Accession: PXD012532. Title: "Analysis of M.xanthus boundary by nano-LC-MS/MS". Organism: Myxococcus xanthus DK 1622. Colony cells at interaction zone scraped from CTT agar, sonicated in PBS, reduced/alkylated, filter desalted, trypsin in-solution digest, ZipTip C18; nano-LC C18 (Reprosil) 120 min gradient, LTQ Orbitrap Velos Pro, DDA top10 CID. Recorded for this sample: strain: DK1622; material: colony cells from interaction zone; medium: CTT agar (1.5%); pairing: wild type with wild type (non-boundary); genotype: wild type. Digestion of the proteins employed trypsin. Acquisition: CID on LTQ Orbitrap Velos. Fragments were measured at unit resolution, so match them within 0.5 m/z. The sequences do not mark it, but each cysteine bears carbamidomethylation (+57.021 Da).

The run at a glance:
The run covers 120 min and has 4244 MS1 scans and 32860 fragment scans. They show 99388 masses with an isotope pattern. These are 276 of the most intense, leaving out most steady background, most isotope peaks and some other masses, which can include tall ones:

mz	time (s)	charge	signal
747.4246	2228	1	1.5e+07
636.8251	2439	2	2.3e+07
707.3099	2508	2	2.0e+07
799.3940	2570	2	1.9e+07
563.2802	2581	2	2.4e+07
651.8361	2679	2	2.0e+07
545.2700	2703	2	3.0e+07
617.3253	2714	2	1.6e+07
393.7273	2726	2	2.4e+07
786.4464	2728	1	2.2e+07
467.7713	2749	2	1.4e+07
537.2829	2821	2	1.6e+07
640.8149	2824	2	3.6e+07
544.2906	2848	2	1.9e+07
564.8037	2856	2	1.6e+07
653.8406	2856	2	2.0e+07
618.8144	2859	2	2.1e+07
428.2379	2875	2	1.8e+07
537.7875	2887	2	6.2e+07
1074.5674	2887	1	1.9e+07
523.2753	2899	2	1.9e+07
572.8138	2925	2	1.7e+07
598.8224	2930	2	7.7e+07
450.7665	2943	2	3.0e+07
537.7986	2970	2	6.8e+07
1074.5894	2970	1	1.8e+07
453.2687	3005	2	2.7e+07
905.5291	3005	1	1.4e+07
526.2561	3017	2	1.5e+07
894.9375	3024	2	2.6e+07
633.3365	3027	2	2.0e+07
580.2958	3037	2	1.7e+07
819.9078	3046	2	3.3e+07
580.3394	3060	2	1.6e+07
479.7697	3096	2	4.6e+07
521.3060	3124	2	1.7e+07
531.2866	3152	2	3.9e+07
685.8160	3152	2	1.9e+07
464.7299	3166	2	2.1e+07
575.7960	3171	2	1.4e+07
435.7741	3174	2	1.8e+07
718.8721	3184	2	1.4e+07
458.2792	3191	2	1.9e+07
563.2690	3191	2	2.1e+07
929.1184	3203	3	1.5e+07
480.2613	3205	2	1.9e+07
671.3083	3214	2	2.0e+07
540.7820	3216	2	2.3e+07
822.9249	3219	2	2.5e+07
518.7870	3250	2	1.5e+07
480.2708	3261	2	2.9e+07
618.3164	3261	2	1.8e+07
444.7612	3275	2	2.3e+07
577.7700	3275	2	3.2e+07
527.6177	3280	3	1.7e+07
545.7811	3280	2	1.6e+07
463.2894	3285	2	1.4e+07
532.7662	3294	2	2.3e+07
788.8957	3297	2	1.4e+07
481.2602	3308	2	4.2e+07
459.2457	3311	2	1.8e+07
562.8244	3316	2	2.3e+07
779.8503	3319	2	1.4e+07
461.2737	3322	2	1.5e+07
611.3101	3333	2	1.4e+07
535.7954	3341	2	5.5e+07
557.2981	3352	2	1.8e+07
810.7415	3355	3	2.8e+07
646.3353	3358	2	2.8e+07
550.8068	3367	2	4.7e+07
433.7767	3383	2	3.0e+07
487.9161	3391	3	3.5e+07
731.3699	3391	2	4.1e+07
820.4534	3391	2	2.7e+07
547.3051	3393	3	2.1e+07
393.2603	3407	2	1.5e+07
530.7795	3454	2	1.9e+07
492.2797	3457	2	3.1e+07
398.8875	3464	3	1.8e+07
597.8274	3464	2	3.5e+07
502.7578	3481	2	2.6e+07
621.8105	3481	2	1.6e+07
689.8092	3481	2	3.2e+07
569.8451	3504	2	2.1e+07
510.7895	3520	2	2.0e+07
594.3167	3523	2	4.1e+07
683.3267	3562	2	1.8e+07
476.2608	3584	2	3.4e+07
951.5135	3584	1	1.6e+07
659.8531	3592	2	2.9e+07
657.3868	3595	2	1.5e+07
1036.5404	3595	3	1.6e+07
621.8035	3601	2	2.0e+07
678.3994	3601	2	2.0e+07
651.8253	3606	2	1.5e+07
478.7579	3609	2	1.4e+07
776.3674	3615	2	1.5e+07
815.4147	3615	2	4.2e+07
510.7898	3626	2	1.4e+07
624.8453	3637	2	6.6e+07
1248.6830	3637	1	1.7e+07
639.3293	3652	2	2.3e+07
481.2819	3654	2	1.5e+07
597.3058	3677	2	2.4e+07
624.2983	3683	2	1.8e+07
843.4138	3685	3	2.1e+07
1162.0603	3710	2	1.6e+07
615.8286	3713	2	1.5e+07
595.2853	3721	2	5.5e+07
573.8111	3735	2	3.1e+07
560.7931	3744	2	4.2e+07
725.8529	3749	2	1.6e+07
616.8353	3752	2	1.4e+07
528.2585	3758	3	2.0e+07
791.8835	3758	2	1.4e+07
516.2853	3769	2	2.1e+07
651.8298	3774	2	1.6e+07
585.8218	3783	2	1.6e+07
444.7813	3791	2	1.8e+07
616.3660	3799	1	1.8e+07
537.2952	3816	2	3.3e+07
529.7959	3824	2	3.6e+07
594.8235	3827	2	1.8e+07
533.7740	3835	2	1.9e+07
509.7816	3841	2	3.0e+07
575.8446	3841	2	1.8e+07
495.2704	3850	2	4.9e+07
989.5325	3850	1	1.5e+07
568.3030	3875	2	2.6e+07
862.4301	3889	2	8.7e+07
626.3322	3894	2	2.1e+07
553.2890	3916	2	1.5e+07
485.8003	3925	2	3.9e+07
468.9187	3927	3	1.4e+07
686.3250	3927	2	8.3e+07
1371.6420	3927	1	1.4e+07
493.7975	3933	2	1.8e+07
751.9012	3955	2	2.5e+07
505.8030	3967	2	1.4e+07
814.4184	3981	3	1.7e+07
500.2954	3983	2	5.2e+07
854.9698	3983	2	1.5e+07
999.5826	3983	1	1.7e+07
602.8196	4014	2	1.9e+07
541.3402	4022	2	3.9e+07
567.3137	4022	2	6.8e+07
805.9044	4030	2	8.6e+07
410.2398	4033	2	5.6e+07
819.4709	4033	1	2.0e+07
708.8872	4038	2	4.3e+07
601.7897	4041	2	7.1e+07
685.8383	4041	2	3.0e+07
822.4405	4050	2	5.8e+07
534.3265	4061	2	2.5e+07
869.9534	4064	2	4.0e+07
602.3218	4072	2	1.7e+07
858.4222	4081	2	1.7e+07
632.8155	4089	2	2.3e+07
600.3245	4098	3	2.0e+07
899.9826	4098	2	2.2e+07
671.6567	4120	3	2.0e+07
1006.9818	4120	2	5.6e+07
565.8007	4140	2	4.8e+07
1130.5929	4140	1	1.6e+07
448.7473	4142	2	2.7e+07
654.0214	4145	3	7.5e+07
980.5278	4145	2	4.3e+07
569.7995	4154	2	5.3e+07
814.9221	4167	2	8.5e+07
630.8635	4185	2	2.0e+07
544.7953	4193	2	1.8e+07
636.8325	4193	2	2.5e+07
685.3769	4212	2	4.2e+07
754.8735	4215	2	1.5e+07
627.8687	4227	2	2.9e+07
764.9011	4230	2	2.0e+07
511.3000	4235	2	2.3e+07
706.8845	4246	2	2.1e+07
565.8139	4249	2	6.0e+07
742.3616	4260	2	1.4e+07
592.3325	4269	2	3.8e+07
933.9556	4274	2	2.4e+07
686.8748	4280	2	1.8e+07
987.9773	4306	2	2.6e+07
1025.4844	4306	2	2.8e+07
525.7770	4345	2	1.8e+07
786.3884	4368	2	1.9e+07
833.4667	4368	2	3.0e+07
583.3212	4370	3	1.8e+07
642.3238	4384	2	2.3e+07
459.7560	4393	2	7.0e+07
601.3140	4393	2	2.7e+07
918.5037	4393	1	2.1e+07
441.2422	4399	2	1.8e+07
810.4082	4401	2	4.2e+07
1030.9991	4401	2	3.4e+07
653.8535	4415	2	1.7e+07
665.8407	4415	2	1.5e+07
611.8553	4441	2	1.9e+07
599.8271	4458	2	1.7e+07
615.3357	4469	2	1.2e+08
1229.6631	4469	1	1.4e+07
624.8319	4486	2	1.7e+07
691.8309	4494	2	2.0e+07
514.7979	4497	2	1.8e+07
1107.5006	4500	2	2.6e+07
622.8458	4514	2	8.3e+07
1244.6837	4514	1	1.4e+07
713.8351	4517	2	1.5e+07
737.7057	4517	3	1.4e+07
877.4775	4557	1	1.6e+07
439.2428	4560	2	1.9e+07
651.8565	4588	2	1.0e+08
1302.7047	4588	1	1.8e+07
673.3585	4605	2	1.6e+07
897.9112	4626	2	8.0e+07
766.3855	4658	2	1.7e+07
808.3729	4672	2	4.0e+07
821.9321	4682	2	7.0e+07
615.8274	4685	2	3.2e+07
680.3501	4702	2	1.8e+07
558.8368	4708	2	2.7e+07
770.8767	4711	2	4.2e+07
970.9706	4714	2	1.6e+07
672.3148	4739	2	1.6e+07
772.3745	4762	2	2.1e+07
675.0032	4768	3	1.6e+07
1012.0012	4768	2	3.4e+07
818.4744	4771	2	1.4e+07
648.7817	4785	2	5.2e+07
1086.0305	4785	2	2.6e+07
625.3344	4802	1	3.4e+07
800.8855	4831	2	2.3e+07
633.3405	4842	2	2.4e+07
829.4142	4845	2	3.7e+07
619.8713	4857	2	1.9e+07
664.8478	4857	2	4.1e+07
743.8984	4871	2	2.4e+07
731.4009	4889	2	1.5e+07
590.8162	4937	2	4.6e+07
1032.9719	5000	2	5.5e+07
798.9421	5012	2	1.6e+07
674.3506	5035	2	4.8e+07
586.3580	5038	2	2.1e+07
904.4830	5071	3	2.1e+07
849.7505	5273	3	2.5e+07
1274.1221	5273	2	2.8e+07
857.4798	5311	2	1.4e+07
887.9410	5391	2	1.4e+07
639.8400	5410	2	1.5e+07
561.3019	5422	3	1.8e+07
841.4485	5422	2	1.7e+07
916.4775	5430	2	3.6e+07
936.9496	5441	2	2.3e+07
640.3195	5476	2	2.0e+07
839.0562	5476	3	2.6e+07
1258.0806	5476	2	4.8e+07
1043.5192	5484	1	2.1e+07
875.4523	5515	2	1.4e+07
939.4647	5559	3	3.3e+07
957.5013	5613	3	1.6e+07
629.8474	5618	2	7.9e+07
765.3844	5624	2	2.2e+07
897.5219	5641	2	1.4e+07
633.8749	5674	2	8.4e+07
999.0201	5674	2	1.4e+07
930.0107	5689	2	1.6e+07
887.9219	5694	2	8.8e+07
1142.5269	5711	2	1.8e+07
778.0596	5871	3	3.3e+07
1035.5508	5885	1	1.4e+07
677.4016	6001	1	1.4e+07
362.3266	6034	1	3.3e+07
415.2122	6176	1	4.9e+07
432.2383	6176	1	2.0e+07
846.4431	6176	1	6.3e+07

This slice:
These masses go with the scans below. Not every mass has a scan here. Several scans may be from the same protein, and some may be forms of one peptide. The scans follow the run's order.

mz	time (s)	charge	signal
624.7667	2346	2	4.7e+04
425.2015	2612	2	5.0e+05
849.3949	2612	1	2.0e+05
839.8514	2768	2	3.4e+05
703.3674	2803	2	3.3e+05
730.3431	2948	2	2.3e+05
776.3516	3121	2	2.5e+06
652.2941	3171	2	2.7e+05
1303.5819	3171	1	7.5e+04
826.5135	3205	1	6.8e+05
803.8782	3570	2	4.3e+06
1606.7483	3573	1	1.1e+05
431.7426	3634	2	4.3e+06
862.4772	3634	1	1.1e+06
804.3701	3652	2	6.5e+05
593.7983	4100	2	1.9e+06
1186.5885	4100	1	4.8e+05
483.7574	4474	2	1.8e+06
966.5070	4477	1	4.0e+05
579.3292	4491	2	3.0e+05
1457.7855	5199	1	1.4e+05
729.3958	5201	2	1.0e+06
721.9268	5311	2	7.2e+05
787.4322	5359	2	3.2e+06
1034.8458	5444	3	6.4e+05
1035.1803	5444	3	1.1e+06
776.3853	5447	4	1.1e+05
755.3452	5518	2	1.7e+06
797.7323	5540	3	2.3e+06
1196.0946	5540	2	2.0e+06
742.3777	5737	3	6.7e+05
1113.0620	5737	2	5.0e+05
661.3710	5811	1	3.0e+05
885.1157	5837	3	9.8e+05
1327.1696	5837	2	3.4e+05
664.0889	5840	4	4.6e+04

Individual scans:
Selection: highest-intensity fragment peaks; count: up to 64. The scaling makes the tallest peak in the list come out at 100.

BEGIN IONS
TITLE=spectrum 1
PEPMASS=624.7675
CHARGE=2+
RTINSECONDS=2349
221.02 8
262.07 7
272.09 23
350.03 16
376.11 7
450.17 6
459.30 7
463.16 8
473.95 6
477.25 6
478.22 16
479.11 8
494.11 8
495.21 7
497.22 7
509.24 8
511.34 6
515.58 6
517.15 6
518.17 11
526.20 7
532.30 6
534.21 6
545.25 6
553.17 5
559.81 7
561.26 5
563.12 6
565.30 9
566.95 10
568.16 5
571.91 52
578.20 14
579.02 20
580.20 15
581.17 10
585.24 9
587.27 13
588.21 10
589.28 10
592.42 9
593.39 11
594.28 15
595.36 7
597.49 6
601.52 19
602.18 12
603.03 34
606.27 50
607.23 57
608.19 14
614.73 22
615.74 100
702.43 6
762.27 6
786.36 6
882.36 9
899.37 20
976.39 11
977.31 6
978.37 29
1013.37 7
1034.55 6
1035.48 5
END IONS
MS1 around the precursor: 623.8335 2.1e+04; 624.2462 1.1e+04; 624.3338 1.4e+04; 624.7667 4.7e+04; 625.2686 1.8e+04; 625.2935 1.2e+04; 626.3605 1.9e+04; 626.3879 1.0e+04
Candidates, best first: {"NATEANNAINCG": "90%"}
From: Aminotransferase, class V (MXAN_5155, Q1D215)
Peak identities:
m/z 615.74: precursor-H2O++
m/z 899.37: b(9)+
m/z 350.03: y(3)+
m/z 882.36: b(9)-NH3+
m/z 463.16: y(4)+
m/z 1013.37: b(10)+
m/z 459.30: a(5)+
m/z 534.21: y(5)+
m/z 762.27: y(7)+
m/z 786.36: b(8)+
m/z 517.15: y(5)-NH3+

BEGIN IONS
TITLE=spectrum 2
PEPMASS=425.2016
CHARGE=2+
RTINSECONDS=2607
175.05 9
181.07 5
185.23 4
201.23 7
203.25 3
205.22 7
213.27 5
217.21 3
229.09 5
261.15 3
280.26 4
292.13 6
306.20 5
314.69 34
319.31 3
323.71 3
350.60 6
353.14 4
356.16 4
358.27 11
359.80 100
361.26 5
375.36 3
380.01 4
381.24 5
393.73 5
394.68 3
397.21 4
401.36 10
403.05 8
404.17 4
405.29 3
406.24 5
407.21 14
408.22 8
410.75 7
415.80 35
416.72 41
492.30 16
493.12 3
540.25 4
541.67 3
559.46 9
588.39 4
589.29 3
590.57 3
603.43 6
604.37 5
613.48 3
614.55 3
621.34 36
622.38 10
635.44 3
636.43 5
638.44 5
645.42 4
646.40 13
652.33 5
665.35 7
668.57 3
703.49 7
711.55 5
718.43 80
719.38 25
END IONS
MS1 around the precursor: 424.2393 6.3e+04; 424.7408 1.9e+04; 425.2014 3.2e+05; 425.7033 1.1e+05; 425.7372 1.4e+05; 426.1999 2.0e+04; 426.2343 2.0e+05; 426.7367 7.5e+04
Candidates, best first: {"MPESVMR": "99%"}
From: Aminotransferase, class V (MXAN_5155, Q1D215)
Peak identities:
m/z 359.80: y(6)++
m/z 718.43: y(6)+
m/z 621.34: y(5)+
m/z 415.80: precursor-H2O++
m/z 719.38: y(6)+ isotope
m/z 492.30: y(4)+
m/z 358.27: b(3)+
m/z 622.38: y(5)+ isotope
m/z 175.05: y(1)+
m/z 201.23: a(2)+
m/z 229.09: b(2)+
m/z 306.20: y(2)+
m/z 405.29: y(3)+
m/z 493.12: y(4)+ isotope

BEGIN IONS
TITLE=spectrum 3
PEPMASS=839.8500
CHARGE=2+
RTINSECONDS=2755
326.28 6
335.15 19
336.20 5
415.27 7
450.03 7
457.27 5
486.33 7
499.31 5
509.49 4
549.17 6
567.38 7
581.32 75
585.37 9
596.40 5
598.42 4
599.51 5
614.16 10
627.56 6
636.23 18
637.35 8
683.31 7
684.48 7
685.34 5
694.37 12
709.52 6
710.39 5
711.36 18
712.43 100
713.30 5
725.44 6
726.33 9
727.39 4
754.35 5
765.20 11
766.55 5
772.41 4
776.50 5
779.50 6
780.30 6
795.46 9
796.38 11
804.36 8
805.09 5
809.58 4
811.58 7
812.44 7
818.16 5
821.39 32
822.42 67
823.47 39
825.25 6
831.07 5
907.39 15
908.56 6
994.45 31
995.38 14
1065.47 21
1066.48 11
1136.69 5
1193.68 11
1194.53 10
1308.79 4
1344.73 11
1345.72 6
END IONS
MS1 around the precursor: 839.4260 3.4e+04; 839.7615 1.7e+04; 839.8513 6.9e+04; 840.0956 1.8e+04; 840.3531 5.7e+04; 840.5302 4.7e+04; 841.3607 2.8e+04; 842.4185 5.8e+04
Candidates, best first: {"APDSDGAASAAESVDCR": "99%"}
From: Aminotransferase, class V (MXAN_5155, Q1D215)
Peak identities:
m/z 994.45: y(9)+
m/z 1065.47: y(10)+
m/z 335.15: y(2)+
m/z 636.23: y(5)+
m/z 907.39: y(8)+
m/z 995.38: y(9)+ isotope
m/z 1193.68: y(12)+
m/z 1066.48: y(10)+ isotope
m/z 1344.73: b(15)+
m/z 765.20: y(6)+
m/z 1194.53: y(12)+ isotope
m/z 614.16: b(7)+
m/z 795.46: y(16)-H2O++
m/z 637.35: y(5)+ isotope
m/z 804.36: y(16)++
m/z 825.25: b(10)-H2O+
m/z 549.17: y(4)+
m/z 1345.72: b(15)+ isotope
m/z 908.56: y(8)+ isotope
m/z 754.35: b(9)-H2O+
m/z 772.41: b(9)+

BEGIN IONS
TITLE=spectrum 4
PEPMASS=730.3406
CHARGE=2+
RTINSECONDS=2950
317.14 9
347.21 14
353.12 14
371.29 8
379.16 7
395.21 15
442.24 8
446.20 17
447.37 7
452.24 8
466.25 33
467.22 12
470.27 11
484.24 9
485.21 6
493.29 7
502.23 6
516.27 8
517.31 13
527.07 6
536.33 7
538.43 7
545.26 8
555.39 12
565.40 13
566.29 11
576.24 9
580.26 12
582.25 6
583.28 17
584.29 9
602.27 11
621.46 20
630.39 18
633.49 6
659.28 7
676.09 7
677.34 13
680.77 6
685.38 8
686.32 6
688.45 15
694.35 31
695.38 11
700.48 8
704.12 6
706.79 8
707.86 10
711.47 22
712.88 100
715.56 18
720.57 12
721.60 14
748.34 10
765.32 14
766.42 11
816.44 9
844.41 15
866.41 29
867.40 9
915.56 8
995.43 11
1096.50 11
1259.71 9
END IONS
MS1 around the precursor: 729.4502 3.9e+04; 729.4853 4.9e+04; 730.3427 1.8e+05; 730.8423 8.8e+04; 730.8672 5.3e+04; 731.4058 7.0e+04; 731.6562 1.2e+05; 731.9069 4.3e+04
Candidates, best first: {"VTYTETANSNGFR": "99%"}
From: Aminotransferase, class V (MXAN_5155, Q1D215)
Peak identities:
m/z 694.35: y(6)+
m/z 866.41: y(8)+
m/z 630.39: y(11)++
m/z 721.60: precursor-H2O++
m/z 765.32: y(7)+
m/z 677.34: b(6)-H2O+ or y(6)-NH3+
m/z 580.26: y(5)+
m/z 995.43: y(9)+
m/z 1096.50: y(10)+
m/z 748.34: b(7)-H2O+ or y(7)-NH3+
m/z 867.40: y(8)+ isotope
m/z 576.24: b(5)-H2O+
m/z 493.29: y(4)+
m/z 379.16: y(3)+
m/z 680.77: y(12)++

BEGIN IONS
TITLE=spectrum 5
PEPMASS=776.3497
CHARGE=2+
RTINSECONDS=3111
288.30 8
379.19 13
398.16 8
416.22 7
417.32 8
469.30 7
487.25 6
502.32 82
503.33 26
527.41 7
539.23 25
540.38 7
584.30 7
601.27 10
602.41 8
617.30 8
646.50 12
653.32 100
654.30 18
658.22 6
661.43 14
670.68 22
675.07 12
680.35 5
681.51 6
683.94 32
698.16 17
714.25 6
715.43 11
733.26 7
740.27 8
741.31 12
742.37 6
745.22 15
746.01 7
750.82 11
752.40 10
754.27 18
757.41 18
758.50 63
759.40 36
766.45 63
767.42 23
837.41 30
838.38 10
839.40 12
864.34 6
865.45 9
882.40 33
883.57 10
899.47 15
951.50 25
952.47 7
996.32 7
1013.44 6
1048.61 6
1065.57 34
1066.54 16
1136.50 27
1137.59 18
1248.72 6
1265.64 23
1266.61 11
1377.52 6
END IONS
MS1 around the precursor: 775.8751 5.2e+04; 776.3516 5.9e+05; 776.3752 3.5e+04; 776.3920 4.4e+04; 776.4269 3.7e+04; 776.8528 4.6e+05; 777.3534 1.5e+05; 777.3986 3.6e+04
Compared with scan 1, the neutral mass is about 303.16 Da heavier. Shared peaks include that scan's b(9)+ and b(10)+. Shifted by that mass: that scan's y(3)+ to 653.32 (y(5)+ here), y(4)+ to 766.45 (y(6)+ here), y(5)+ to 837.41 (y(7)+ here), y(7)+ to 1065.57 (y(9)+ here).
Candidates, best first: {"NATEANNAINCGFR": "99%"}
From: Aminotransferase, class V (MXAN_5155, Q1D215)
Peak identities:
m/z 653.32: y(5)+
m/z 766.45: y(6)+
m/z 1065.57: y(9)+
m/z 882.40: b(9)-NH3+
m/z 683.94: y(12)++
m/z 837.41: y(7)+
m/z 1136.50: y(10)+
m/z 539.23: y(4)+
m/z 951.50: y(8)+
m/z 1265.64: y(11)+
m/z 654.30: y(5)+ isotope
m/z 1137.59: y(10)+ isotope
m/z 1066.54: y(9)+ isotope
m/z 899.47: b(9)+
m/z 379.19: y(3)+
m/z 675.07: y(12)-H2O++
m/z 1266.61: y(11)+ isotope
m/z 715.43: b(7)+
m/z 883.57: b(9)-NH3+ isotope
m/z 838.38: y(7)+ isotope
m/z 601.27: b(6)+
m/z 398.16: b(4)-H2O+
m/z 540.38: y(4)+ isotope
m/z 469.30: b(5)-H2O+
m/z 952.47: y(8)+ isotope
m/z 416.22: b(4)+
m/z 584.30: b(6)-NH3+
m/z 1013.44: b(10)+
m/z 1377.52: b(13)+
m/z 487.25: b(5)+
m/z 1048.61: y(9)-NH3+
m/z 1248.72: y(11)-NH3+

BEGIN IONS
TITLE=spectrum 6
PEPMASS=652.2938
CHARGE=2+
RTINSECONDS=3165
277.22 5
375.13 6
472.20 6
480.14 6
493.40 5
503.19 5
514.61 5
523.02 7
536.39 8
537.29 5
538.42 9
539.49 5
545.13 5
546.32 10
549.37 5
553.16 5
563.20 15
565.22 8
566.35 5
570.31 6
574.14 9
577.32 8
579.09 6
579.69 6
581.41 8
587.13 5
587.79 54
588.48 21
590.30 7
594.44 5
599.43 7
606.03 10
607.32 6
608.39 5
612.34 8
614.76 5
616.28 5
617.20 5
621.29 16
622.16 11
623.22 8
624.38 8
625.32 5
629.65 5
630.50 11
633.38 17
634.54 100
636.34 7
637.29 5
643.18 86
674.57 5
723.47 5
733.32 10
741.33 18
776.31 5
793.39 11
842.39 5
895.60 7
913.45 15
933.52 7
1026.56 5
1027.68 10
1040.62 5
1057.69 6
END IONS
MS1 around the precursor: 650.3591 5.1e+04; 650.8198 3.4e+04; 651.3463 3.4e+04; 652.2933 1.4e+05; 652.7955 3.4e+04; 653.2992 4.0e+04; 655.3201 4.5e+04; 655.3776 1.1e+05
Candidates, best first: {"FVTYTETANSNG": "99%"}
From: Aminotransferase, class V (MXAN_5155, Q1D215)
Peak identities:
m/z 643.18: precursor-H2O++
m/z 741.33: b(6)+
m/z 913.45: b(8)+
m/z 563.20: y(6)+
m/z 793.39: y(8)+
m/z 546.32: y(6)-NH3+
m/z 612.34: b(5)+
m/z 776.31: y(8)-NH3+
m/z 594.44: b(5)-H2O+
m/z 493.40: b(4)-H2O+
m/z 842.39: b(7)+
m/z 277.22: y(3)+

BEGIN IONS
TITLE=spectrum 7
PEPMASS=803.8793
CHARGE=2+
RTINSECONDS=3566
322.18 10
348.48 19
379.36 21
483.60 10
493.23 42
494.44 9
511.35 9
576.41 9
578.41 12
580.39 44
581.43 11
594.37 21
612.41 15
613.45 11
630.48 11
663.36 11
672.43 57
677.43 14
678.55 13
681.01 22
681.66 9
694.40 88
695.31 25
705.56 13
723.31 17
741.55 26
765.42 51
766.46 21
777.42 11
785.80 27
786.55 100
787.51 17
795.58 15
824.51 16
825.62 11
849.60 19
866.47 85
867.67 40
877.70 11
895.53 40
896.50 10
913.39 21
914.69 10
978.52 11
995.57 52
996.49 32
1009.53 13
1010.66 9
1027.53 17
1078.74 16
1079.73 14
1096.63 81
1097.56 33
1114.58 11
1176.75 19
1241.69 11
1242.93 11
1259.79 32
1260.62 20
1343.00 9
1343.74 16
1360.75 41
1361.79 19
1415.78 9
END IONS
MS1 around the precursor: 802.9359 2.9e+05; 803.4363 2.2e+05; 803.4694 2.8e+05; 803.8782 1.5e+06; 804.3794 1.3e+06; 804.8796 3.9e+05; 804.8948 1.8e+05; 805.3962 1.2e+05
Compared with scan 4, the neutral mass is about 147.08 Da heavier. Recurring here: that scan's y(5)+, y(6)+, y(7)+, y(8)+, y(9)+, y(10)+, y(11)++ and y(12)++.
Candidates, best first: {"FVTYTETANSNGFR": "99%"}
From: Aminotransferase, class V (MXAN_5155, Q1D215)
Peak identities:
m/z 694.40: y(6)+
m/z 866.47: y(8)+
m/z 1096.63: y(10)+
m/z 995.57: y(9)+
m/z 765.42: y(7)+
m/z 580.39: y(5)+
m/z 493.23: y(4)+
m/z 1360.75: y(12)+
m/z 895.53: b(8)-H2O+
m/z 867.67: y(8)+ isotope
m/z 1097.56: y(10)+ isotope
m/z 1259.79: y(11)+
m/z 996.49: y(9)+ isotope
m/z 741.55: b(6)+
m/z 695.31: y(6)+ isotope
m/z 681.01: y(12)++
m/z 594.37: b(5)-H2O+
m/z 379.36: y(3)+
m/z 766.46: y(7)+ isotope
m/z 913.39: b(8)+
m/z 1260.62: y(11)+ isotope
m/z 1361.79: y(12)+ isotope
m/z 1027.53: b(9)+
m/z 1343.74: y(12)-NH3+
m/z 824.51: b(7)-H2O+
m/z 612.41: b(5)+
m/z 677.43: y(6)-NH3+
m/z 1009.53: b(9)-H2O+
m/z 630.48: y(11)++
m/z 978.52: y(9)-NH3+
m/z 581.43: y(5)+ isotope
m/z 1114.58: b(10)+
m/z 1241.69: y(11)-H2O+
m/z 322.18: y(2)+
m/z 896.50: b(8)-H2O+ isotope
m/z 1010.66: b(9)-H2O+ isotope
m/z 1415.78: b(13)-NH3+
m/z 511.35: b(4)+

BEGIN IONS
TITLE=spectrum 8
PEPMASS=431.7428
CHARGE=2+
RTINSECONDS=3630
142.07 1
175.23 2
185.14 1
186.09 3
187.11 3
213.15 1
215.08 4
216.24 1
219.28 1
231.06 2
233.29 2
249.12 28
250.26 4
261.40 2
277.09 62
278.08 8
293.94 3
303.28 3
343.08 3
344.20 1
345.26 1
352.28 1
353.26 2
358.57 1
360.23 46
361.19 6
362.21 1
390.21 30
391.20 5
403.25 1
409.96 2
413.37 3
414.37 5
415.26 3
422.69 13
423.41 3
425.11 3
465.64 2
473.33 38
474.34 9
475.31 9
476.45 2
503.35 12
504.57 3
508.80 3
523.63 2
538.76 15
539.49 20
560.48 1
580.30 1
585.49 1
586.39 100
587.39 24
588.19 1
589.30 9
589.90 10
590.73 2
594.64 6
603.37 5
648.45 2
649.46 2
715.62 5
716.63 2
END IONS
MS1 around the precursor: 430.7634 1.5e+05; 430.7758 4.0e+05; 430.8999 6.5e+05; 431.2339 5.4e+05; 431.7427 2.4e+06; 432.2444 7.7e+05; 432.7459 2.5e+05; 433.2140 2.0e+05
Candidates, best first: {"FELIGQR": "99%"}
From: Aminotransferase, class V (MXAN_5155, Q1D215)
Peak identities:
m/z 586.39: y(5)+
m/z 277.09: b(2)+
m/z 360.23: y(3)+
m/z 473.33: y(4)+
m/z 390.21: b(3)+
m/z 249.12: a(2)+
m/z 587.39: y(5)+ isotope
m/z 422.69: precursor-H2O++
m/z 503.35: b(4)+
m/z 474.34: y(4)+ isotope
m/z 361.19: y(3)+ isotope
m/z 391.20: b(3)+ isotope
m/z 303.28: y(2)+
m/z 175.23: y(1)+

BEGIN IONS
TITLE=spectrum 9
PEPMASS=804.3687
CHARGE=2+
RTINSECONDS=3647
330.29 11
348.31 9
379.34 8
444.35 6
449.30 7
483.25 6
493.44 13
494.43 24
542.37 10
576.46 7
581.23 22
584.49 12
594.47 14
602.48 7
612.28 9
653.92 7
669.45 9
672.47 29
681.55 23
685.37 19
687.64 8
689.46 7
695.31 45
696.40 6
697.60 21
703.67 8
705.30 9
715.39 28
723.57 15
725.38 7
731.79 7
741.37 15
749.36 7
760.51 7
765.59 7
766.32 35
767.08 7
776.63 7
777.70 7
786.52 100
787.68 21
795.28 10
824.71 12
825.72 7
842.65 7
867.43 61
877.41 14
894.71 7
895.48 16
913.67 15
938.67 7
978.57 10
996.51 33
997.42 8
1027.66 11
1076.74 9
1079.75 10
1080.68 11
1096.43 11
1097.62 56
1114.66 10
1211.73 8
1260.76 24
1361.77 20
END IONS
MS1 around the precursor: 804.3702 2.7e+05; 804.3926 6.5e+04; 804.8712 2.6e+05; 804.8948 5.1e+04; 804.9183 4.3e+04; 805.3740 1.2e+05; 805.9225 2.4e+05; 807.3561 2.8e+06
Relative to scan 7, the neutral mass is about 0.98 Da heavier. Recurring here: that scan's b(5)+, b(6)+, b(8)+, b(9)+, b(10)+ and y(3)+.
Candidates, best first: {"FVTYTETANSN[+0.9840]GFR": "98%"}
From: Aminotransferase, class V (MXAN_5155, Q1D215)
Peak identities:
m/z 867.43: y(8)+
m/z 1097.62: y(10)+
m/z 695.31: y(6)+
m/z 766.32: y(7)+
m/z 996.51: y(9)+
m/z 494.43: y(4)+
m/z 1260.76: y(11)+
m/z 681.55: y(12)++
m/z 581.23: y(5)+
m/z 1361.77: y(12)+
m/z 895.48: b(8)-H2O+
m/z 741.37: b(6)+
m/z 723.57: b(6)-H2O+
m/z 913.67: b(8)+
m/z 594.47: b(5)-H2O+
m/z 493.44: b(4)-H2O+
m/z 584.49: a(5)+
m/z 1027.66: b(9)+
m/z 1096.43: b(10)-H2O+
m/z 330.29: b(3)-H2O+
m/z 795.28: precursor-H2O++
m/z 1114.66: b(10)+
m/z 978.57: y(9)-H2O+
m/z 612.28: b(5)+
m/z 348.31: b(3)+
m/z 379.34: y(3)+
m/z 997.42: y(9)+ isotope
m/z 1211.73: b(11)-H2O+
m/z 749.36: y(7)-NH3+
m/z 842.65: b(7)+
m/z 483.25: a(4)+
m/z 696.40: y(6)+ isotope

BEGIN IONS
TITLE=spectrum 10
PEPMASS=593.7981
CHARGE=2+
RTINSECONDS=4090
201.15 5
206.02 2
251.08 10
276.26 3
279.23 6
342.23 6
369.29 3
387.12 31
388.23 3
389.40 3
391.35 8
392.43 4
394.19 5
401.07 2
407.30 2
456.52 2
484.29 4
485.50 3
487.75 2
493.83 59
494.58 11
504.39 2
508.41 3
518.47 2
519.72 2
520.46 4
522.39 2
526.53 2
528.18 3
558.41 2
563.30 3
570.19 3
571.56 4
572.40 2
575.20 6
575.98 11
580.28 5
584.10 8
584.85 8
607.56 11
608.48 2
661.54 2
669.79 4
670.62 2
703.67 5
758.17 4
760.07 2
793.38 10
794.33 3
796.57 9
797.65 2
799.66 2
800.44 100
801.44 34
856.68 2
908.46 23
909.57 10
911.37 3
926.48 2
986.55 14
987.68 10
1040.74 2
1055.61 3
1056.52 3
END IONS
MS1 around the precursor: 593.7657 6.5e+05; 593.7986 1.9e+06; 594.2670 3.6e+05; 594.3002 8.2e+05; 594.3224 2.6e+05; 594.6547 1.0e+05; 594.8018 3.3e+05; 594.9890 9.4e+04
Candidates, best first: {"AEWPGGPTPFK": "99%"}
From: Aminotransferase, class V (MXAN_5155, Q1D215)
Peak identities:
m/z 800.44: y(8)+
m/z 493.83: y(9)++
m/z 801.44: y(8)+ isotope
m/z 387.12: b(3)+
m/z 986.55: y(9)+
m/z 987.68: y(9)+ isotope
m/z 796.57: b(8)+
m/z 391.35: y(3)+
m/z 584.85: precursor-H2O++
m/z 201.15: b(2)+
m/z 580.28: b(6)-H2O+
m/z 484.29: b(4)+
m/z 369.29: b(3)-H2O+
m/z 388.23: b(3)+ isotope
m/z 276.26: y(2)-H2O+
m/z 797.65: b(8)+ isotope

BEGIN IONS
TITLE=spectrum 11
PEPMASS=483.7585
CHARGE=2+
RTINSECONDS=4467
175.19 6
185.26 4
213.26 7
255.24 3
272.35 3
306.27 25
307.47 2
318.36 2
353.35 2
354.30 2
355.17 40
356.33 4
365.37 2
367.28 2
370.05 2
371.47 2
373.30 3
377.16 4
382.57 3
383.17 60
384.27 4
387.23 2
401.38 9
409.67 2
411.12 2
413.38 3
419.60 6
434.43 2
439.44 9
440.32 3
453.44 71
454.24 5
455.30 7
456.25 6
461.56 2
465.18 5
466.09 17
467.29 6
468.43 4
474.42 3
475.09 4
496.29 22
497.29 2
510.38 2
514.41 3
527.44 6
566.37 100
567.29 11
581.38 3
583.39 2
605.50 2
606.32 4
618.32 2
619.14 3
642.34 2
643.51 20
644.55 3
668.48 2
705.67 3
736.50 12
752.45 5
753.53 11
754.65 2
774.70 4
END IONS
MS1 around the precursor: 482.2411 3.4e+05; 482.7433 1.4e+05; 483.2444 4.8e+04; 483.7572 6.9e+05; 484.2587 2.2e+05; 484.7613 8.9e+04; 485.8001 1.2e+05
Candidates, best first: {"ETGILFMR": "99%"}
From: Aminotransferase, class V (MXAN_5155, Q1D215)
Peak identities:
m/z 566.37: y(4)+
m/z 453.44: y(3)+
m/z 306.27: y(2)+
m/z 496.29: b(5)-H2O+
m/z 643.51: b(6)-H2O+
m/z 736.50: y(6)+
m/z 567.29: y(4)+ isotope
m/z 401.38: b(4)+
m/z 213.26: b(2)-H2O+
m/z 175.19: y(1)+
m/z 454.24: y(3)+ isotope
m/z 644.55: b(6)-H2O+ isotope
m/z 373.30: a(4)+
m/z 514.41: b(5)+
m/z 497.29: b(5)-H2O+ isotope

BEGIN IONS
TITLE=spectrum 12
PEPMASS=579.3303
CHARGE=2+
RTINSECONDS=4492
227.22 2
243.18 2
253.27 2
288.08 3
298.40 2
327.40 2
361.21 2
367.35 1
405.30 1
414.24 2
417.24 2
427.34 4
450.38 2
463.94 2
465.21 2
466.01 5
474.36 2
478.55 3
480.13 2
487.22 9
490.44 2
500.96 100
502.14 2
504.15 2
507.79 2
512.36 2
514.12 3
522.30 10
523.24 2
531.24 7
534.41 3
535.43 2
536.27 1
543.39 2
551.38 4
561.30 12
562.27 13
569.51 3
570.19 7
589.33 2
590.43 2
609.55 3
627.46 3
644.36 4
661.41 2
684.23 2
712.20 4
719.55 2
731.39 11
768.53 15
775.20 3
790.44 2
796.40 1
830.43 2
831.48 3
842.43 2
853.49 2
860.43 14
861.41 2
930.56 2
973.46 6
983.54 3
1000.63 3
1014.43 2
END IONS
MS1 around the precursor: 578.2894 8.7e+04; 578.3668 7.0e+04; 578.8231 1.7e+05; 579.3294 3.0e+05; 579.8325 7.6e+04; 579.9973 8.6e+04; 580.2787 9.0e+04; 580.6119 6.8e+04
Candidates, best first: {"ALIESLNELR": "99%"}
From: Aminotransferase, class V (MXAN_5155, Q1D215)
Peak identities:
m/z 860.43: y(7)+
m/z 731.39: y(6)+
m/z 487.22: y(8)++
m/z 531.24: y(4)+
m/z 973.46: y(8)+
m/z 644.36: y(5)+
m/z 427.34: b(4)+
m/z 288.08: y(2)+
m/z 627.46: b(6)+
m/z 983.54: b(9)+
m/z 417.24: y(3)+
m/z 861.41: y(7)+ isotope

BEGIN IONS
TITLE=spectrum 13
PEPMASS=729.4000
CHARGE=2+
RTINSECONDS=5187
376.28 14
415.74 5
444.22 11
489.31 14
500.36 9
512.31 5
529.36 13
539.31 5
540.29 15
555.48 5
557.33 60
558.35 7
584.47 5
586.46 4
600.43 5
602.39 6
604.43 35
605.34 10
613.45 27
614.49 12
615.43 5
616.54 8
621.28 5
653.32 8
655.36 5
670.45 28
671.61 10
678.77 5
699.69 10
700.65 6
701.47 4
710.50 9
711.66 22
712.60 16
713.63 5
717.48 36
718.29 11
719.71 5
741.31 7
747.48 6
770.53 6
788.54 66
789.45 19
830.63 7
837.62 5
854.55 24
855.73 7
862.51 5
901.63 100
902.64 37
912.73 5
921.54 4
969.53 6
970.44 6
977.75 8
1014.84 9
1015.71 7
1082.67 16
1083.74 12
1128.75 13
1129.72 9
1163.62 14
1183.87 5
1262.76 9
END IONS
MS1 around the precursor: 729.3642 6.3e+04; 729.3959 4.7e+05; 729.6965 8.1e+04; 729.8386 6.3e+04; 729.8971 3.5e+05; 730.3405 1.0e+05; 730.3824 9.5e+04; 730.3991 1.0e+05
Candidates, best first: {"DDVNIIALDLTQK": "99%"}
From: Aminotransferase, class V (MXAN_5155, Q1D215)
Peak identities:
m/z 901.63: y(8)+
m/z 788.54: y(7)+
m/z 557.33: b(5)+
m/z 902.64: y(8)+ isotope
m/z 717.48: y(6)+
m/z 604.43: y(5)+
m/z 670.45: b(6)+
m/z 854.55: b(8)+
m/z 789.45: y(7)+ isotope
m/z 1082.67: b(10)+
m/z 540.29: b(5)-NH3+
m/z 489.31: y(4)+
m/z 376.28: y(3)+
m/z 1128.75: y(10)+
m/z 529.36: a(5)+
m/z 1083.74: b(10)+ isotope
m/z 718.29: y(6)+ isotope
m/z 444.22: b(4)+
m/z 671.61: b(6)+ isotope
m/z 605.34: y(5)+ isotope
m/z 1014.84: y(9)+
m/z 1129.72: y(10)+ isotope
m/z 653.32: b(6)-NH3+
m/z 558.35: b(5)+ isotope
m/z 855.73: b(8)+ isotope
m/z 1015.71: y(9)+ isotope
m/z 770.53: y(7)-H2O+
m/z 969.53: b(9)+
m/z 837.62: b(8)-NH3+
m/z 539.31: b(5)-H2O+
m/z 586.46: y(5)-H2O+

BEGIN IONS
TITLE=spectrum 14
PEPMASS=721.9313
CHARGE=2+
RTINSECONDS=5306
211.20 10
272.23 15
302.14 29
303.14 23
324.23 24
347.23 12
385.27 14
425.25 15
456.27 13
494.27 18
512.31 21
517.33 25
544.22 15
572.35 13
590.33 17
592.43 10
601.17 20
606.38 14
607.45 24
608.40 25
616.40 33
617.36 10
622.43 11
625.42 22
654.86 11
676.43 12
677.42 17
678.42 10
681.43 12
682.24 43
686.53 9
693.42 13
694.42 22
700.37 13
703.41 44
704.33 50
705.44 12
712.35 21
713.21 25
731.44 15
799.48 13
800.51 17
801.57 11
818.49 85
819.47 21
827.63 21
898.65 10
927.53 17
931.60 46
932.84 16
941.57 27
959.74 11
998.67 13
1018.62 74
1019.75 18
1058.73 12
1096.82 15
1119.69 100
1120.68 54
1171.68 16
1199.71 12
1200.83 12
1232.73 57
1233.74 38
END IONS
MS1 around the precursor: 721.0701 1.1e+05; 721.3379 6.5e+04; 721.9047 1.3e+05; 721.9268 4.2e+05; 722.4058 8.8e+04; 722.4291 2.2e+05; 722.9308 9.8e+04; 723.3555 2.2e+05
Candidates, best first: {"PLITSLSDVGLLSK": "80%", "PLLTSLSDVGLLSK": "20%"}
From: Aminotransferase, class V (MXAN_5155, Q1D215)
Peak identities under the best match:
m/z 1119.69: y(11)+
m/z 818.49: y(8)+
m/z 1018.62: y(10)+
m/z 1232.73: y(12)+
m/z 1120.68: y(11)+ isotope
m/z 931.60: y(9)+
m/z 1233.74: y(12)+ isotope
m/z 616.40: y(6)+
m/z 713.21: precursor-H2O++
m/z 517.33: y(5)+
m/z 607.45: b(6)-H2O+
m/z 324.23: b(3)+
m/z 625.42: b(6)+
m/z 694.42: b(7)-H2O+
m/z 512.31: b(5)+
m/z 819.47: y(8)+ isotope
m/z 712.35: b(7)+
m/z 1019.75: y(10)+ isotope
m/z 494.27: b(5)-H2O+
m/z 800.51: y(8)-H2O+
m/z 425.25: b(4)+
m/z 731.44: y(7)+
m/z 799.48: a(8)+
m/z 347.23: y(3)+
m/z 801.57: y(8)-H2O+ isotope
m/z 211.20: b(2)+
m/z 617.36: y(6)+ isotope

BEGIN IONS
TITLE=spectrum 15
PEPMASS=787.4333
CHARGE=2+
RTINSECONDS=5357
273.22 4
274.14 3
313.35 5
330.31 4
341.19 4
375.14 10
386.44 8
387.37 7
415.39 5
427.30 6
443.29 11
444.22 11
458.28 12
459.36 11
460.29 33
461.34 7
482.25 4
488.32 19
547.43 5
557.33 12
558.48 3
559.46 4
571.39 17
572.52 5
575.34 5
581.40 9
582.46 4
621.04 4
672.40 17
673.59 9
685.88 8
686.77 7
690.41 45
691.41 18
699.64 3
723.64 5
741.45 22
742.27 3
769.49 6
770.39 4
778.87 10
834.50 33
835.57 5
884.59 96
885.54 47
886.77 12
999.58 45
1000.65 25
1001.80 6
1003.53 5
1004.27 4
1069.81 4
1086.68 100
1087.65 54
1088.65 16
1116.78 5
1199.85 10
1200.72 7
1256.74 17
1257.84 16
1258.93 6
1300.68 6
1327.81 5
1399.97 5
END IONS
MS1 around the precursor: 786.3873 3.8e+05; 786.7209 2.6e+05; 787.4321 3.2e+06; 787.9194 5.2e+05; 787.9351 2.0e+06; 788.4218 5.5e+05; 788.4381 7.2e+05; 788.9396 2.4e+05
Candidates, best first: {"FGLGLSDPTDLAIVR": "99%"}
From: Aminotransferase, class V (MXAN_5155, Q1D215)
Peak identities:
m/z 1086.68: y(10)+
m/z 884.59: y(8)+
m/z 1087.65: y(10)+ isotope
m/z 885.54: y(8)+ isotope
m/z 999.58: y(9)+
m/z 690.41: b(7)+
m/z 460.29: a(5)+
m/z 1000.65: y(9)+ isotope
m/z 488.32: b(5)+
m/z 691.41: b(7)+ isotope
m/z 571.39: y(5)+
m/z 1256.74: y(12)+
m/z 672.40: b(7)-H2O+
m/z 1257.84: y(12)+ isotope
m/z 557.33: b(6)-H2O+
m/z 458.28: y(4)+
m/z 375.14: b(4)+
m/z 1199.85: y(11)+
m/z 673.59: b(7)-H2O+ isotope
m/z 1200.72: y(11)+ isotope
m/z 1300.68: b(13)+
m/z 575.34: b(6)+
m/z 547.43: a(6)+
m/z 1003.53: b(10)+
m/z 572.52: y(5)+ isotope
m/z 558.48: b(6)-H2O+ isotope

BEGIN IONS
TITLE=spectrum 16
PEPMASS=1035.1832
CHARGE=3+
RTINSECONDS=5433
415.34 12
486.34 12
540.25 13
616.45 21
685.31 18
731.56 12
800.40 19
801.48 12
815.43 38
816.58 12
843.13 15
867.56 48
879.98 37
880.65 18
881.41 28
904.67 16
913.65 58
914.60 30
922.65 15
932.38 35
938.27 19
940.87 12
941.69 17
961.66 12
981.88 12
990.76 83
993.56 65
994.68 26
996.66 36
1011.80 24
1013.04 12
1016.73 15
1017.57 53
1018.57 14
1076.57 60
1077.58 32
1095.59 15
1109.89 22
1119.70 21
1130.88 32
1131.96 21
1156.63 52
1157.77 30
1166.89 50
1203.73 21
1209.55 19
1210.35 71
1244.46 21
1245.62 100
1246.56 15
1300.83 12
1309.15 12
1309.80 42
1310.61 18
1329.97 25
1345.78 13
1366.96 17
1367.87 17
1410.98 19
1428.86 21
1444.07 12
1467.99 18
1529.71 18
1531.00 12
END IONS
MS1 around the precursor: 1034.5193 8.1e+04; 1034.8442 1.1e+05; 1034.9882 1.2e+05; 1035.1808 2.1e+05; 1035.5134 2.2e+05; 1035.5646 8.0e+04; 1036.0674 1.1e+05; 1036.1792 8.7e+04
Candidates, best first: no reliable match

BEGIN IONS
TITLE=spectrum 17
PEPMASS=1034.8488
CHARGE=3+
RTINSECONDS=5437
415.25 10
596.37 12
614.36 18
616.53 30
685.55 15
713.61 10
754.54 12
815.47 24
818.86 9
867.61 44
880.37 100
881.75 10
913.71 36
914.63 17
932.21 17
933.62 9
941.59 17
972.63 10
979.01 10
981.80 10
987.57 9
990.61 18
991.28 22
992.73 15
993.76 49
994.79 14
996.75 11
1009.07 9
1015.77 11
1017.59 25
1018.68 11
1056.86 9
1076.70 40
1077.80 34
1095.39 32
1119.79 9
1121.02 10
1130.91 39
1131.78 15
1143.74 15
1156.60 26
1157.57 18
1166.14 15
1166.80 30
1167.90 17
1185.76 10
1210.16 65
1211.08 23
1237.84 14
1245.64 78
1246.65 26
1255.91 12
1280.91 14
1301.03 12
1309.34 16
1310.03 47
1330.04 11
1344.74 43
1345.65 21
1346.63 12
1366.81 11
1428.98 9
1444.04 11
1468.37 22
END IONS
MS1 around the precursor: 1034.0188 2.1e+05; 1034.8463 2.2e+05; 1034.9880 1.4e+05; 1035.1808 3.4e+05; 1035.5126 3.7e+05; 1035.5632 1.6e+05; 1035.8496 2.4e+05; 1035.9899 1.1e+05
Candidates, best first: {"APDSDGAASAAESVDCRPLITSLSDVGLLSK": "90%"}
From: Aminotransferase, class V (MXAN_5155, Q1D215)
Peak identities:
m/z 880.37: y(16)++
m/z 1245.64: y(24)++
m/z 1344.74: b(15)+
m/z 1130.91: y(21)++
m/z 1095.39: y(20)++
m/z 616.53: y(6)+
m/z 815.47: a(10)+
m/z 1345.65: b(15)+ isotope
m/z 614.36: b(7)+
m/z 1309.34: y(26)++
m/z 1166.14: y(22)++
m/z 992.73: b(20)++
m/z 685.55: b(8)+
m/z 1280.91: y(25)++
m/z 596.37: b(7)-H2O+
m/z 754.54: y(21)+++ or b(9)-H2O+
m/z 1366.81: y(27)++
m/z 1119.79: y(11)+

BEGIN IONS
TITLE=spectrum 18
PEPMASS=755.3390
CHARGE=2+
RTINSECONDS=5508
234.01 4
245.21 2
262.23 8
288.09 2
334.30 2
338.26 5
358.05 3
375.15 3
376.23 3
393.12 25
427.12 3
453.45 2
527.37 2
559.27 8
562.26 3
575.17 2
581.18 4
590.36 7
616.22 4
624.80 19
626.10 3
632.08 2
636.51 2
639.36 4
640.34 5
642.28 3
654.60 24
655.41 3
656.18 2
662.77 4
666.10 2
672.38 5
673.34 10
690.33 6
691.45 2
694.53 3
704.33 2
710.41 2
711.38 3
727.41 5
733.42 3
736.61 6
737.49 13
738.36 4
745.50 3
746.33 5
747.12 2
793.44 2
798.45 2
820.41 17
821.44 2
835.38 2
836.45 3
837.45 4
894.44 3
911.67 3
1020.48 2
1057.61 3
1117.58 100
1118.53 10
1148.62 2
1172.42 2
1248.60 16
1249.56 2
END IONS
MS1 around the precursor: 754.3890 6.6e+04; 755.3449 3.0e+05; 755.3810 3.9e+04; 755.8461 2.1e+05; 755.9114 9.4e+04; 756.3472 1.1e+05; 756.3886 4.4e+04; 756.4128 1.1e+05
Candidates, best first: {"NFMPSIFGYDYR": "90%"}
From: Aminotransferase, class V (MXAN_5155, Q1D215)
Peak identities:
m/z 1117.58: y(9)+
m/z 393.12: b(3)+
m/z 624.80: y(10)++
m/z 820.41: y(6)+
m/z 1248.60: y(10)+
m/z 1118.53: y(9)+ isotope
m/z 673.34: y(5)+
m/z 559.27: b(5)-H2O+
m/z 262.23: b(2)+
m/z 690.33: b(6)+
m/z 338.26: y(2)+
m/z 672.38: b(6)-H2O+
m/z 616.22: y(4)+
m/z 837.45: b(7)+
m/z 894.44: b(8)+
m/z 376.23: b(3)-NH3+
m/z 375.15: b(3)-H2O+
m/z 1057.61: b(9)+
m/z 245.21: b(2)-NH3+
m/z 1172.42: b(10)+
m/z 1249.56: y(10)+ isotope
m/z 1020.48: y(8)+
m/z 691.45: b(6)+ isotope
m/z 821.44: y(6)+ isotope

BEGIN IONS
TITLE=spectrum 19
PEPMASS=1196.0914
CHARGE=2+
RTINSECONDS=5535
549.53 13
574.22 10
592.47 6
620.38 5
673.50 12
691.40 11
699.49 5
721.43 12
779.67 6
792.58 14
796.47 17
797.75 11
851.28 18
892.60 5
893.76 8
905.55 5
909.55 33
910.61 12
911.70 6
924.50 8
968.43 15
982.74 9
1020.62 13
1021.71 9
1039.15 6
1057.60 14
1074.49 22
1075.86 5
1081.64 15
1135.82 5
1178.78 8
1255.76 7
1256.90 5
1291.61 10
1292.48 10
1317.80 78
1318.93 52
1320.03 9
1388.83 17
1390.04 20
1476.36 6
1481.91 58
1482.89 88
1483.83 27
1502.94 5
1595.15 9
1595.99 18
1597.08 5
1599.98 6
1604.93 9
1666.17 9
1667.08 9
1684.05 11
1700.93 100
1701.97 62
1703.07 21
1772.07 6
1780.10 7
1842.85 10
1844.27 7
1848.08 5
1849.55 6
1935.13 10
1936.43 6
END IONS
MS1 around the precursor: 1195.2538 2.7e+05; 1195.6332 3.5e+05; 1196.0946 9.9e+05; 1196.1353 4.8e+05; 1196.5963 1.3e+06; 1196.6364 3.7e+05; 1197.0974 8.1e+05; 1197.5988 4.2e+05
Candidates, best first: {"VEEVSFPTNAPEADIATAFINR": "99%"}
From: Aminotransferase, class V (MXAN_5155, Q1D215)
Peak identities:
m/z 1700.93: y(16)+
m/z 1317.80: y(12)+
m/z 1701.97: y(16)+ isotope
m/z 1318.93: y(12)+ isotope
m/z 1074.49: b(10)+
m/z 851.28: y(16)++
m/z 1388.83: y(13)+
m/z 1057.60: b(10)-NH3+
m/z 792.58: y(7)+
m/z 1020.62: y(9)+
m/z 549.53: y(4)+
m/z 673.50: b(6)-H2O+
m/z 721.43: y(6)+
m/z 691.40: b(6)+
m/z 1842.85: b(18)+
m/z 1935.13: y(18)+
m/z 1021.71: y(9)+ isotope
m/z 924.50: y(17)++
m/z 1599.98: b(15)+
m/z 1772.07: b(17)+
m/z 1502.94: y(14)+
m/z 905.55: y(8)+
m/z 1848.08: y(17)+
m/z 620.38: y(5)+

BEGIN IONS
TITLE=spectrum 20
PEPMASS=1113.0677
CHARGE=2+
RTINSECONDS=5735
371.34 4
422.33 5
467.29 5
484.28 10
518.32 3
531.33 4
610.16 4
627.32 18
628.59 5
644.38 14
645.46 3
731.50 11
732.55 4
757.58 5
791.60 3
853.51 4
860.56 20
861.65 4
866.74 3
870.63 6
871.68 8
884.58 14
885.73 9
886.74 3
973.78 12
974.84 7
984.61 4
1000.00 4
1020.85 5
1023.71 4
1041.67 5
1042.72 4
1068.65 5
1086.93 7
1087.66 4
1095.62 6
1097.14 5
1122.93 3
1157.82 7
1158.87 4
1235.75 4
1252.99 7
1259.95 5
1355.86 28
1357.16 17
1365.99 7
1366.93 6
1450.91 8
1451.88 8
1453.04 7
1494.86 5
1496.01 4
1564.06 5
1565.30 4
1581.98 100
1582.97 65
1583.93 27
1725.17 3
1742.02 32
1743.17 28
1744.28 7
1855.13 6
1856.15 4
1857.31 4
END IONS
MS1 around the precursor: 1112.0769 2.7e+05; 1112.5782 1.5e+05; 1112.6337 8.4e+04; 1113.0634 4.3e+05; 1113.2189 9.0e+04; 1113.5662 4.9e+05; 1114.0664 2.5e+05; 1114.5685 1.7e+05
Relative to scan 12, the neutral mass is about 1067.47 Da heavier. Recurring here: that scan's y(4)+, y(6)+, y(7)+ and y(8)+. Shifted by that mass, divided by the ion's charge: scan 12's b(4)+ to 1494.86 (b(14)+ here), y(2)+ to 1355.86 (y(12)+ here), y(8)++ to 1020.85 (y(18)++ here).
Candidates, best first: {"NAANLCPEPTALIESLNELR": "99%"}
From: Aminotransferase, class V (MXAN_5155, Q1D215)
Peak identities:
m/z 1581.98: y(14)+
m/z 1582.97: y(14)+ isotope
m/z 1742.02: y(15)+
m/z 1355.86: y(12)+
m/z 1743.17: y(15)+ isotope
m/z 860.56: y(7)+
m/z 627.32: b(6)-NH3+
m/z 644.38: b(6)+ or y(5)+
m/z 973.78: y(8)+
m/z 731.50: y(6)+
m/z 484.28: b(5)+
m/z 871.68: y(15)++
m/z 1086.93: y(9)+
m/z 1157.82: y(10)+
m/z 974.84: y(8)+ isotope
m/z 1365.99: b(13)+
m/z 1366.93: b(13)+ isotope
m/z 1855.13: y(16)+
m/z 870.63: b(8)+
m/z 467.29: b(5)-NH3+
m/z 1494.86: b(14)+
m/z 1020.85: y(18)++
m/z 371.34: b(4)+
m/z 1235.75: b(12)-NH3+
m/z 1158.87: y(10)+ isotope
m/z 531.33: y(4)+
m/z 861.65: y(7)+ isotope
m/z 1496.01: b(14)+ isotope
m/z 853.51: b(8)-NH3+
m/z 732.55: y(6)+ isotope
m/z 1856.15: y(16)+ isotope
m/z 791.60: y(14)++

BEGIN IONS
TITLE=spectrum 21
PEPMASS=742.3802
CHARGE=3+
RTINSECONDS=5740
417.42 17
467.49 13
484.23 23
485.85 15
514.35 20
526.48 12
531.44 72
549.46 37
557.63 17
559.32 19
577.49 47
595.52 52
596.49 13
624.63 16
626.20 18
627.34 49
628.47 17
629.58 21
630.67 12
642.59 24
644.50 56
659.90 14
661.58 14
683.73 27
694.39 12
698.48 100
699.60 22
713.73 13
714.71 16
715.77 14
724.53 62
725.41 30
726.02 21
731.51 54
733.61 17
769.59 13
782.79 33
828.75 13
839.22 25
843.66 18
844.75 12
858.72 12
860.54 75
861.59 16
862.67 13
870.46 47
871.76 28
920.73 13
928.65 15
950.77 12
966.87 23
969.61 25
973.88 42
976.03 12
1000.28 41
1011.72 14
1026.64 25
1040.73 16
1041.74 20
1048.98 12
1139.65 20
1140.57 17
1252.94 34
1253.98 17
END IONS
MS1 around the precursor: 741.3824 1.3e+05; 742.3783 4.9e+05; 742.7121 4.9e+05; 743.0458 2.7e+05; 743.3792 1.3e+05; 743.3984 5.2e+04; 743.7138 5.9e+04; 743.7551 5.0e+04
Same neutral mass as scan 20, at another charge and at about the same time. The peaks in common include that scan's b(8)+, y(4)+, y(6)+, y(7)+ and y(15)++.
Candidates, best first: {"NAANLCPEPTALIESLNELR": "99%"}
From: Aminotransferase, class V (MXAN_5155, Q1D215)
Peak identities:
m/z 860.54: y(7)+
m/z 531.44: y(4)+
m/z 644.50: y(5)+
m/z 731.51: y(6)+
m/z 870.46: b(8)+
m/z 782.79: b(15)-H2O++ or y(14)-H2O++
m/z 871.76: y(15)++
m/z 683.73: b(13)++
m/z 969.61: b(18)++
m/z 839.22: b(16)-H2O++
m/z 514.35: y(4)-NH3+
m/z 1139.65: b(11)+
m/z 1140.57: b(11)+ isotope
m/z 417.42: y(3)+
m/z 861.59: y(7)+ isotope

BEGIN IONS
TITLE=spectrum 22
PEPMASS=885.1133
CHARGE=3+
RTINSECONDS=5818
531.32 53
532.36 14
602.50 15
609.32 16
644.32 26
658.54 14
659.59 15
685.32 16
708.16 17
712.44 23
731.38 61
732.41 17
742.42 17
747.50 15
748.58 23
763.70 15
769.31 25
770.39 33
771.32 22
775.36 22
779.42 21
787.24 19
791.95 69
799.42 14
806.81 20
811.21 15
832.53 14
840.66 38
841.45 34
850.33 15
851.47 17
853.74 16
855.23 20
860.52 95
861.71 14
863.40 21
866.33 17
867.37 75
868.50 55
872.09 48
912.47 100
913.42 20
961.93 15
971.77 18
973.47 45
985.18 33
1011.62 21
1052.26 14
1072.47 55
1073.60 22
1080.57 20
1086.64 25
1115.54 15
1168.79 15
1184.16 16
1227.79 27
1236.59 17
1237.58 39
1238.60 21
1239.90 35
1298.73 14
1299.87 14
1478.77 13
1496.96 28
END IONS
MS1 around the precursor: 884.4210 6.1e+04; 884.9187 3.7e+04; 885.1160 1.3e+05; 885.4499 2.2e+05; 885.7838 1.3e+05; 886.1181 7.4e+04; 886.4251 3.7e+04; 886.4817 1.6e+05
Relative to scan 20, this peptide measures about 428.20 Da heavier. Recurring here: scan 20's y(4)+, y(6)+, y(7)+, y(8)+ and y(9)+. Moved by the same mass: scan 20's b(4)+ to 799.42 (b(8)+ here), b(5)+ to 912.47 (b(9)+ here), b(8)+ to 1298.73 (b(12)+ here).
Candidates, best first: {"VTPMNAANLCPEPTALIESLNELR": "99%"}
From: Aminotransferase, class V (MXAN_5155, Q1D215)
Peak identities:
m/z 912.47: b(9)+
m/z 860.52: y(7)+
m/z 731.38: y(6)+
m/z 1072.47: b(10)+
m/z 531.32: y(4)+
m/z 973.47: y(8)+
m/z 840.66: b(16)++
m/z 1239.90: b(23)++
m/z 985.18: y(17)++
m/z 644.32: y(5)+
m/z 1086.64: y(9)+
m/z 775.36: b(15)-H2O++
m/z 1073.60: b(10)+ isotope
m/z 913.42: b(9)+ isotope
m/z 732.41: y(6)+ isotope
m/z 685.32: b(7)+
m/z 961.93: b(18)++
m/z 532.36: y(4)+ isotope
m/z 799.42: b(8)+
m/z 861.71: y(7)+ isotope
m/z 1298.73: b(12)+

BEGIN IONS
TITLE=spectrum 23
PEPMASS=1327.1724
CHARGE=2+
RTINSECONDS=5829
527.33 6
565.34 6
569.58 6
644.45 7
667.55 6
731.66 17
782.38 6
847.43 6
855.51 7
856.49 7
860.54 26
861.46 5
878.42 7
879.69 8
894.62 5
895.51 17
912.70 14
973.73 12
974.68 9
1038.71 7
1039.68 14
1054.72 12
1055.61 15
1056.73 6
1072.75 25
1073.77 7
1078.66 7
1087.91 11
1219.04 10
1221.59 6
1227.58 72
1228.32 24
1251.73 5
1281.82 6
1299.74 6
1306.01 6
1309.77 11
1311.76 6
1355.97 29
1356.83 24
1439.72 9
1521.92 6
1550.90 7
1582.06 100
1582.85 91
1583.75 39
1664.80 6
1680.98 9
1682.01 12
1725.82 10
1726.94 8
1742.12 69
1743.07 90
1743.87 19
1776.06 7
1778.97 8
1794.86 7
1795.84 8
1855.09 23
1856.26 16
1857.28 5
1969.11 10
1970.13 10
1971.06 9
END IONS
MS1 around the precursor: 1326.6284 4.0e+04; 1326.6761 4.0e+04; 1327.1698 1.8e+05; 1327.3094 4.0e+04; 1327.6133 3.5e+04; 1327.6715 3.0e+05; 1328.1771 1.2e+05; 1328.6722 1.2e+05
Same neutral mass as scan 22, at another charge and at about the same time. Shared peaks include that scan's b(9)+, b(10)+, y(5)+, y(6)+, y(7)+ and y(8)+.
Candidates, best first: {"VTPMNAANLCPEPTALIESLNELR": "90%"}
From: Aminotransferase, class V (MXAN_5155, Q1D215)
Peak identities:
m/z 1582.06: y(14)+
m/z 1743.07: y(15)+ isotope
m/z 1227.58: y(22)++
m/z 1742.12: y(15)+
m/z 1355.97: y(12)+
m/z 860.54: y(7)+
m/z 1072.75: b(10)+
m/z 1356.83: y(12)+ isotope
m/z 1855.09: y(16)+
m/z 731.66: y(6)+
m/z 895.51: b(9)-NH3+
m/z 1856.26: y(16)+ isotope
m/z 1055.61: b(10)-NH3+
m/z 912.70: b(9)+
m/z 1054.72: b(10)-H2O+
m/z 973.73: y(8)+
m/z 1970.13: y(17)+ isotope
m/z 1969.11: y(17)+
m/z 1680.98: b(16)+
m/z 1073.77: b(10)+ isotope
m/z 1776.06: b(17)-H2O+
m/z 1550.90: b(15)-NH3+
m/z 644.45: y(5)+
m/z 1281.82: b(12)-NH3+
m/z 667.55: b(7)-H2O+
m/z 1056.73: b(10)-NH3+ isotope
m/z 894.62: b(9)-H2O+
m/z 861.46: y(7)+ isotope

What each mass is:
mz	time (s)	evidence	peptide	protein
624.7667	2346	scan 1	NATEANNAINCG	Aminotransferase, class V (Q1D215)
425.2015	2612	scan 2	MPESVMR	Aminotransferase, class V (Q1D215)
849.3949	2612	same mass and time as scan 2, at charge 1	MPESVMR	Aminotransferase, class V (Q1D215)
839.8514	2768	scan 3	APDSDGAASAAESVDCR	Aminotransferase, class V (Q1D215)
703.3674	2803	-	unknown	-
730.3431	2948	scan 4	VTYTETANSNGFR	Aminotransferase, class V (Q1D215)
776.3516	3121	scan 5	NATEANNAINCGFR	Aminotransferase, class V (Q1D215)
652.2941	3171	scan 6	FVTYTETANSNG	Aminotransferase, class V (Q1D215)
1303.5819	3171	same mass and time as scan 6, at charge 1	FVTYTETANSNG	Aminotransferase, class V (Q1D215)
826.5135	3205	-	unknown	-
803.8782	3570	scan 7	FVTYTETANSNGFR	Aminotransferase, class V (Q1D215)
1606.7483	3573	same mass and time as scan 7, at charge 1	FVTYTETANSNGFR	Aminotransferase, class V (Q1D215)
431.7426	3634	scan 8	FELIGQR	Aminotransferase, class V (Q1D215)
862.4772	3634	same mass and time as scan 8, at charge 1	FELIGQR	Aminotransferase, class V (Q1D215)
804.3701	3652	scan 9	FVTYTETANSN[+0.9840]GFR	Aminotransferase, class V (Q1D215)
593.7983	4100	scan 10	AEWPGGPTPFK	Aminotransferase, class V (Q1D215)
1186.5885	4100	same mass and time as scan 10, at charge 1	AEWPGGPTPFK	Aminotransferase, class V (Q1D215)
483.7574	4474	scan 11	ETGILFMR	Aminotransferase, class V (Q1D215)
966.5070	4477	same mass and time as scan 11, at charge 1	ETGILFMR	Aminotransferase, class V (Q1D215)
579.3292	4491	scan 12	ALIESLNELR	Aminotransferase, class V (Q1D215)
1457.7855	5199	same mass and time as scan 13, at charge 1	DDVNIIALDLTQK	Aminotransferase, class V (Q1D215)
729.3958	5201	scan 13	DDVNIIALDLTQK	Aminotransferase, class V (Q1D215)
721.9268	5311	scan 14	PLITSLSDVGLLSK (I or L uncertain)	Aminotransferase, class V (Q1D215)
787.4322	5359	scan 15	FGLGLSDPTDLAIVR	Aminotransferase, class V (Q1D215)
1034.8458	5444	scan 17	APDSDGAASAAESVDCRPLITSLSDVGLLSK	Aminotransferase, class V (Q1D215)
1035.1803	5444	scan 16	unknown	-
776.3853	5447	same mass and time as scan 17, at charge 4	APDSDGAASAAESVDCRPLITSLSDVGLLSK	Aminotransferase, class V (Q1D215)
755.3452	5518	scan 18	NFMPSIFGYDYR	Aminotransferase, class V (Q1D215)
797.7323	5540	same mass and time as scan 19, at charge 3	VEEVSFPTNAPEADIATAFINR	Aminotransferase, class V (Q1D215)
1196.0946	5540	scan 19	VEEVSFPTNAPEADIATAFINR	Aminotransferase, class V (Q1D215)
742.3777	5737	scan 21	NAANLCPEPTALIESLNELR	Aminotransferase, class V (Q1D215)
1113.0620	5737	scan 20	NAANLCPEPTALIESLNELR	Aminotransferase, class V (Q1D215)
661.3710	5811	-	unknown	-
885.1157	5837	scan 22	VTPMNAANLCPEPTALIESLNELR	Aminotransferase, class V (Q1D215)
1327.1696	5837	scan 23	VTPMNAANLCPEPTALIESLNELR	Aminotransferase, class V (Q1D215)
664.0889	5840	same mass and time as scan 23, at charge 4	VTPMNAANLCPEPTALIESLNELR	Aminotransferase, class V (Q1D215)

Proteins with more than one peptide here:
- Scans 1, 2, 3, 4, 5, 6, 7, 8, 9, 10, 11, 12, 13, 14, 15, 17, 18, 19, 20, 21, 22 and 23: 19 peptides of Aminotransferase, class V (MXAN_5155, Q1D215). These scans cover residues 4-34, 81-104, 135-163, 191-223, 230-250, 301-308, 314-325 and 341-360 of its 470 residues.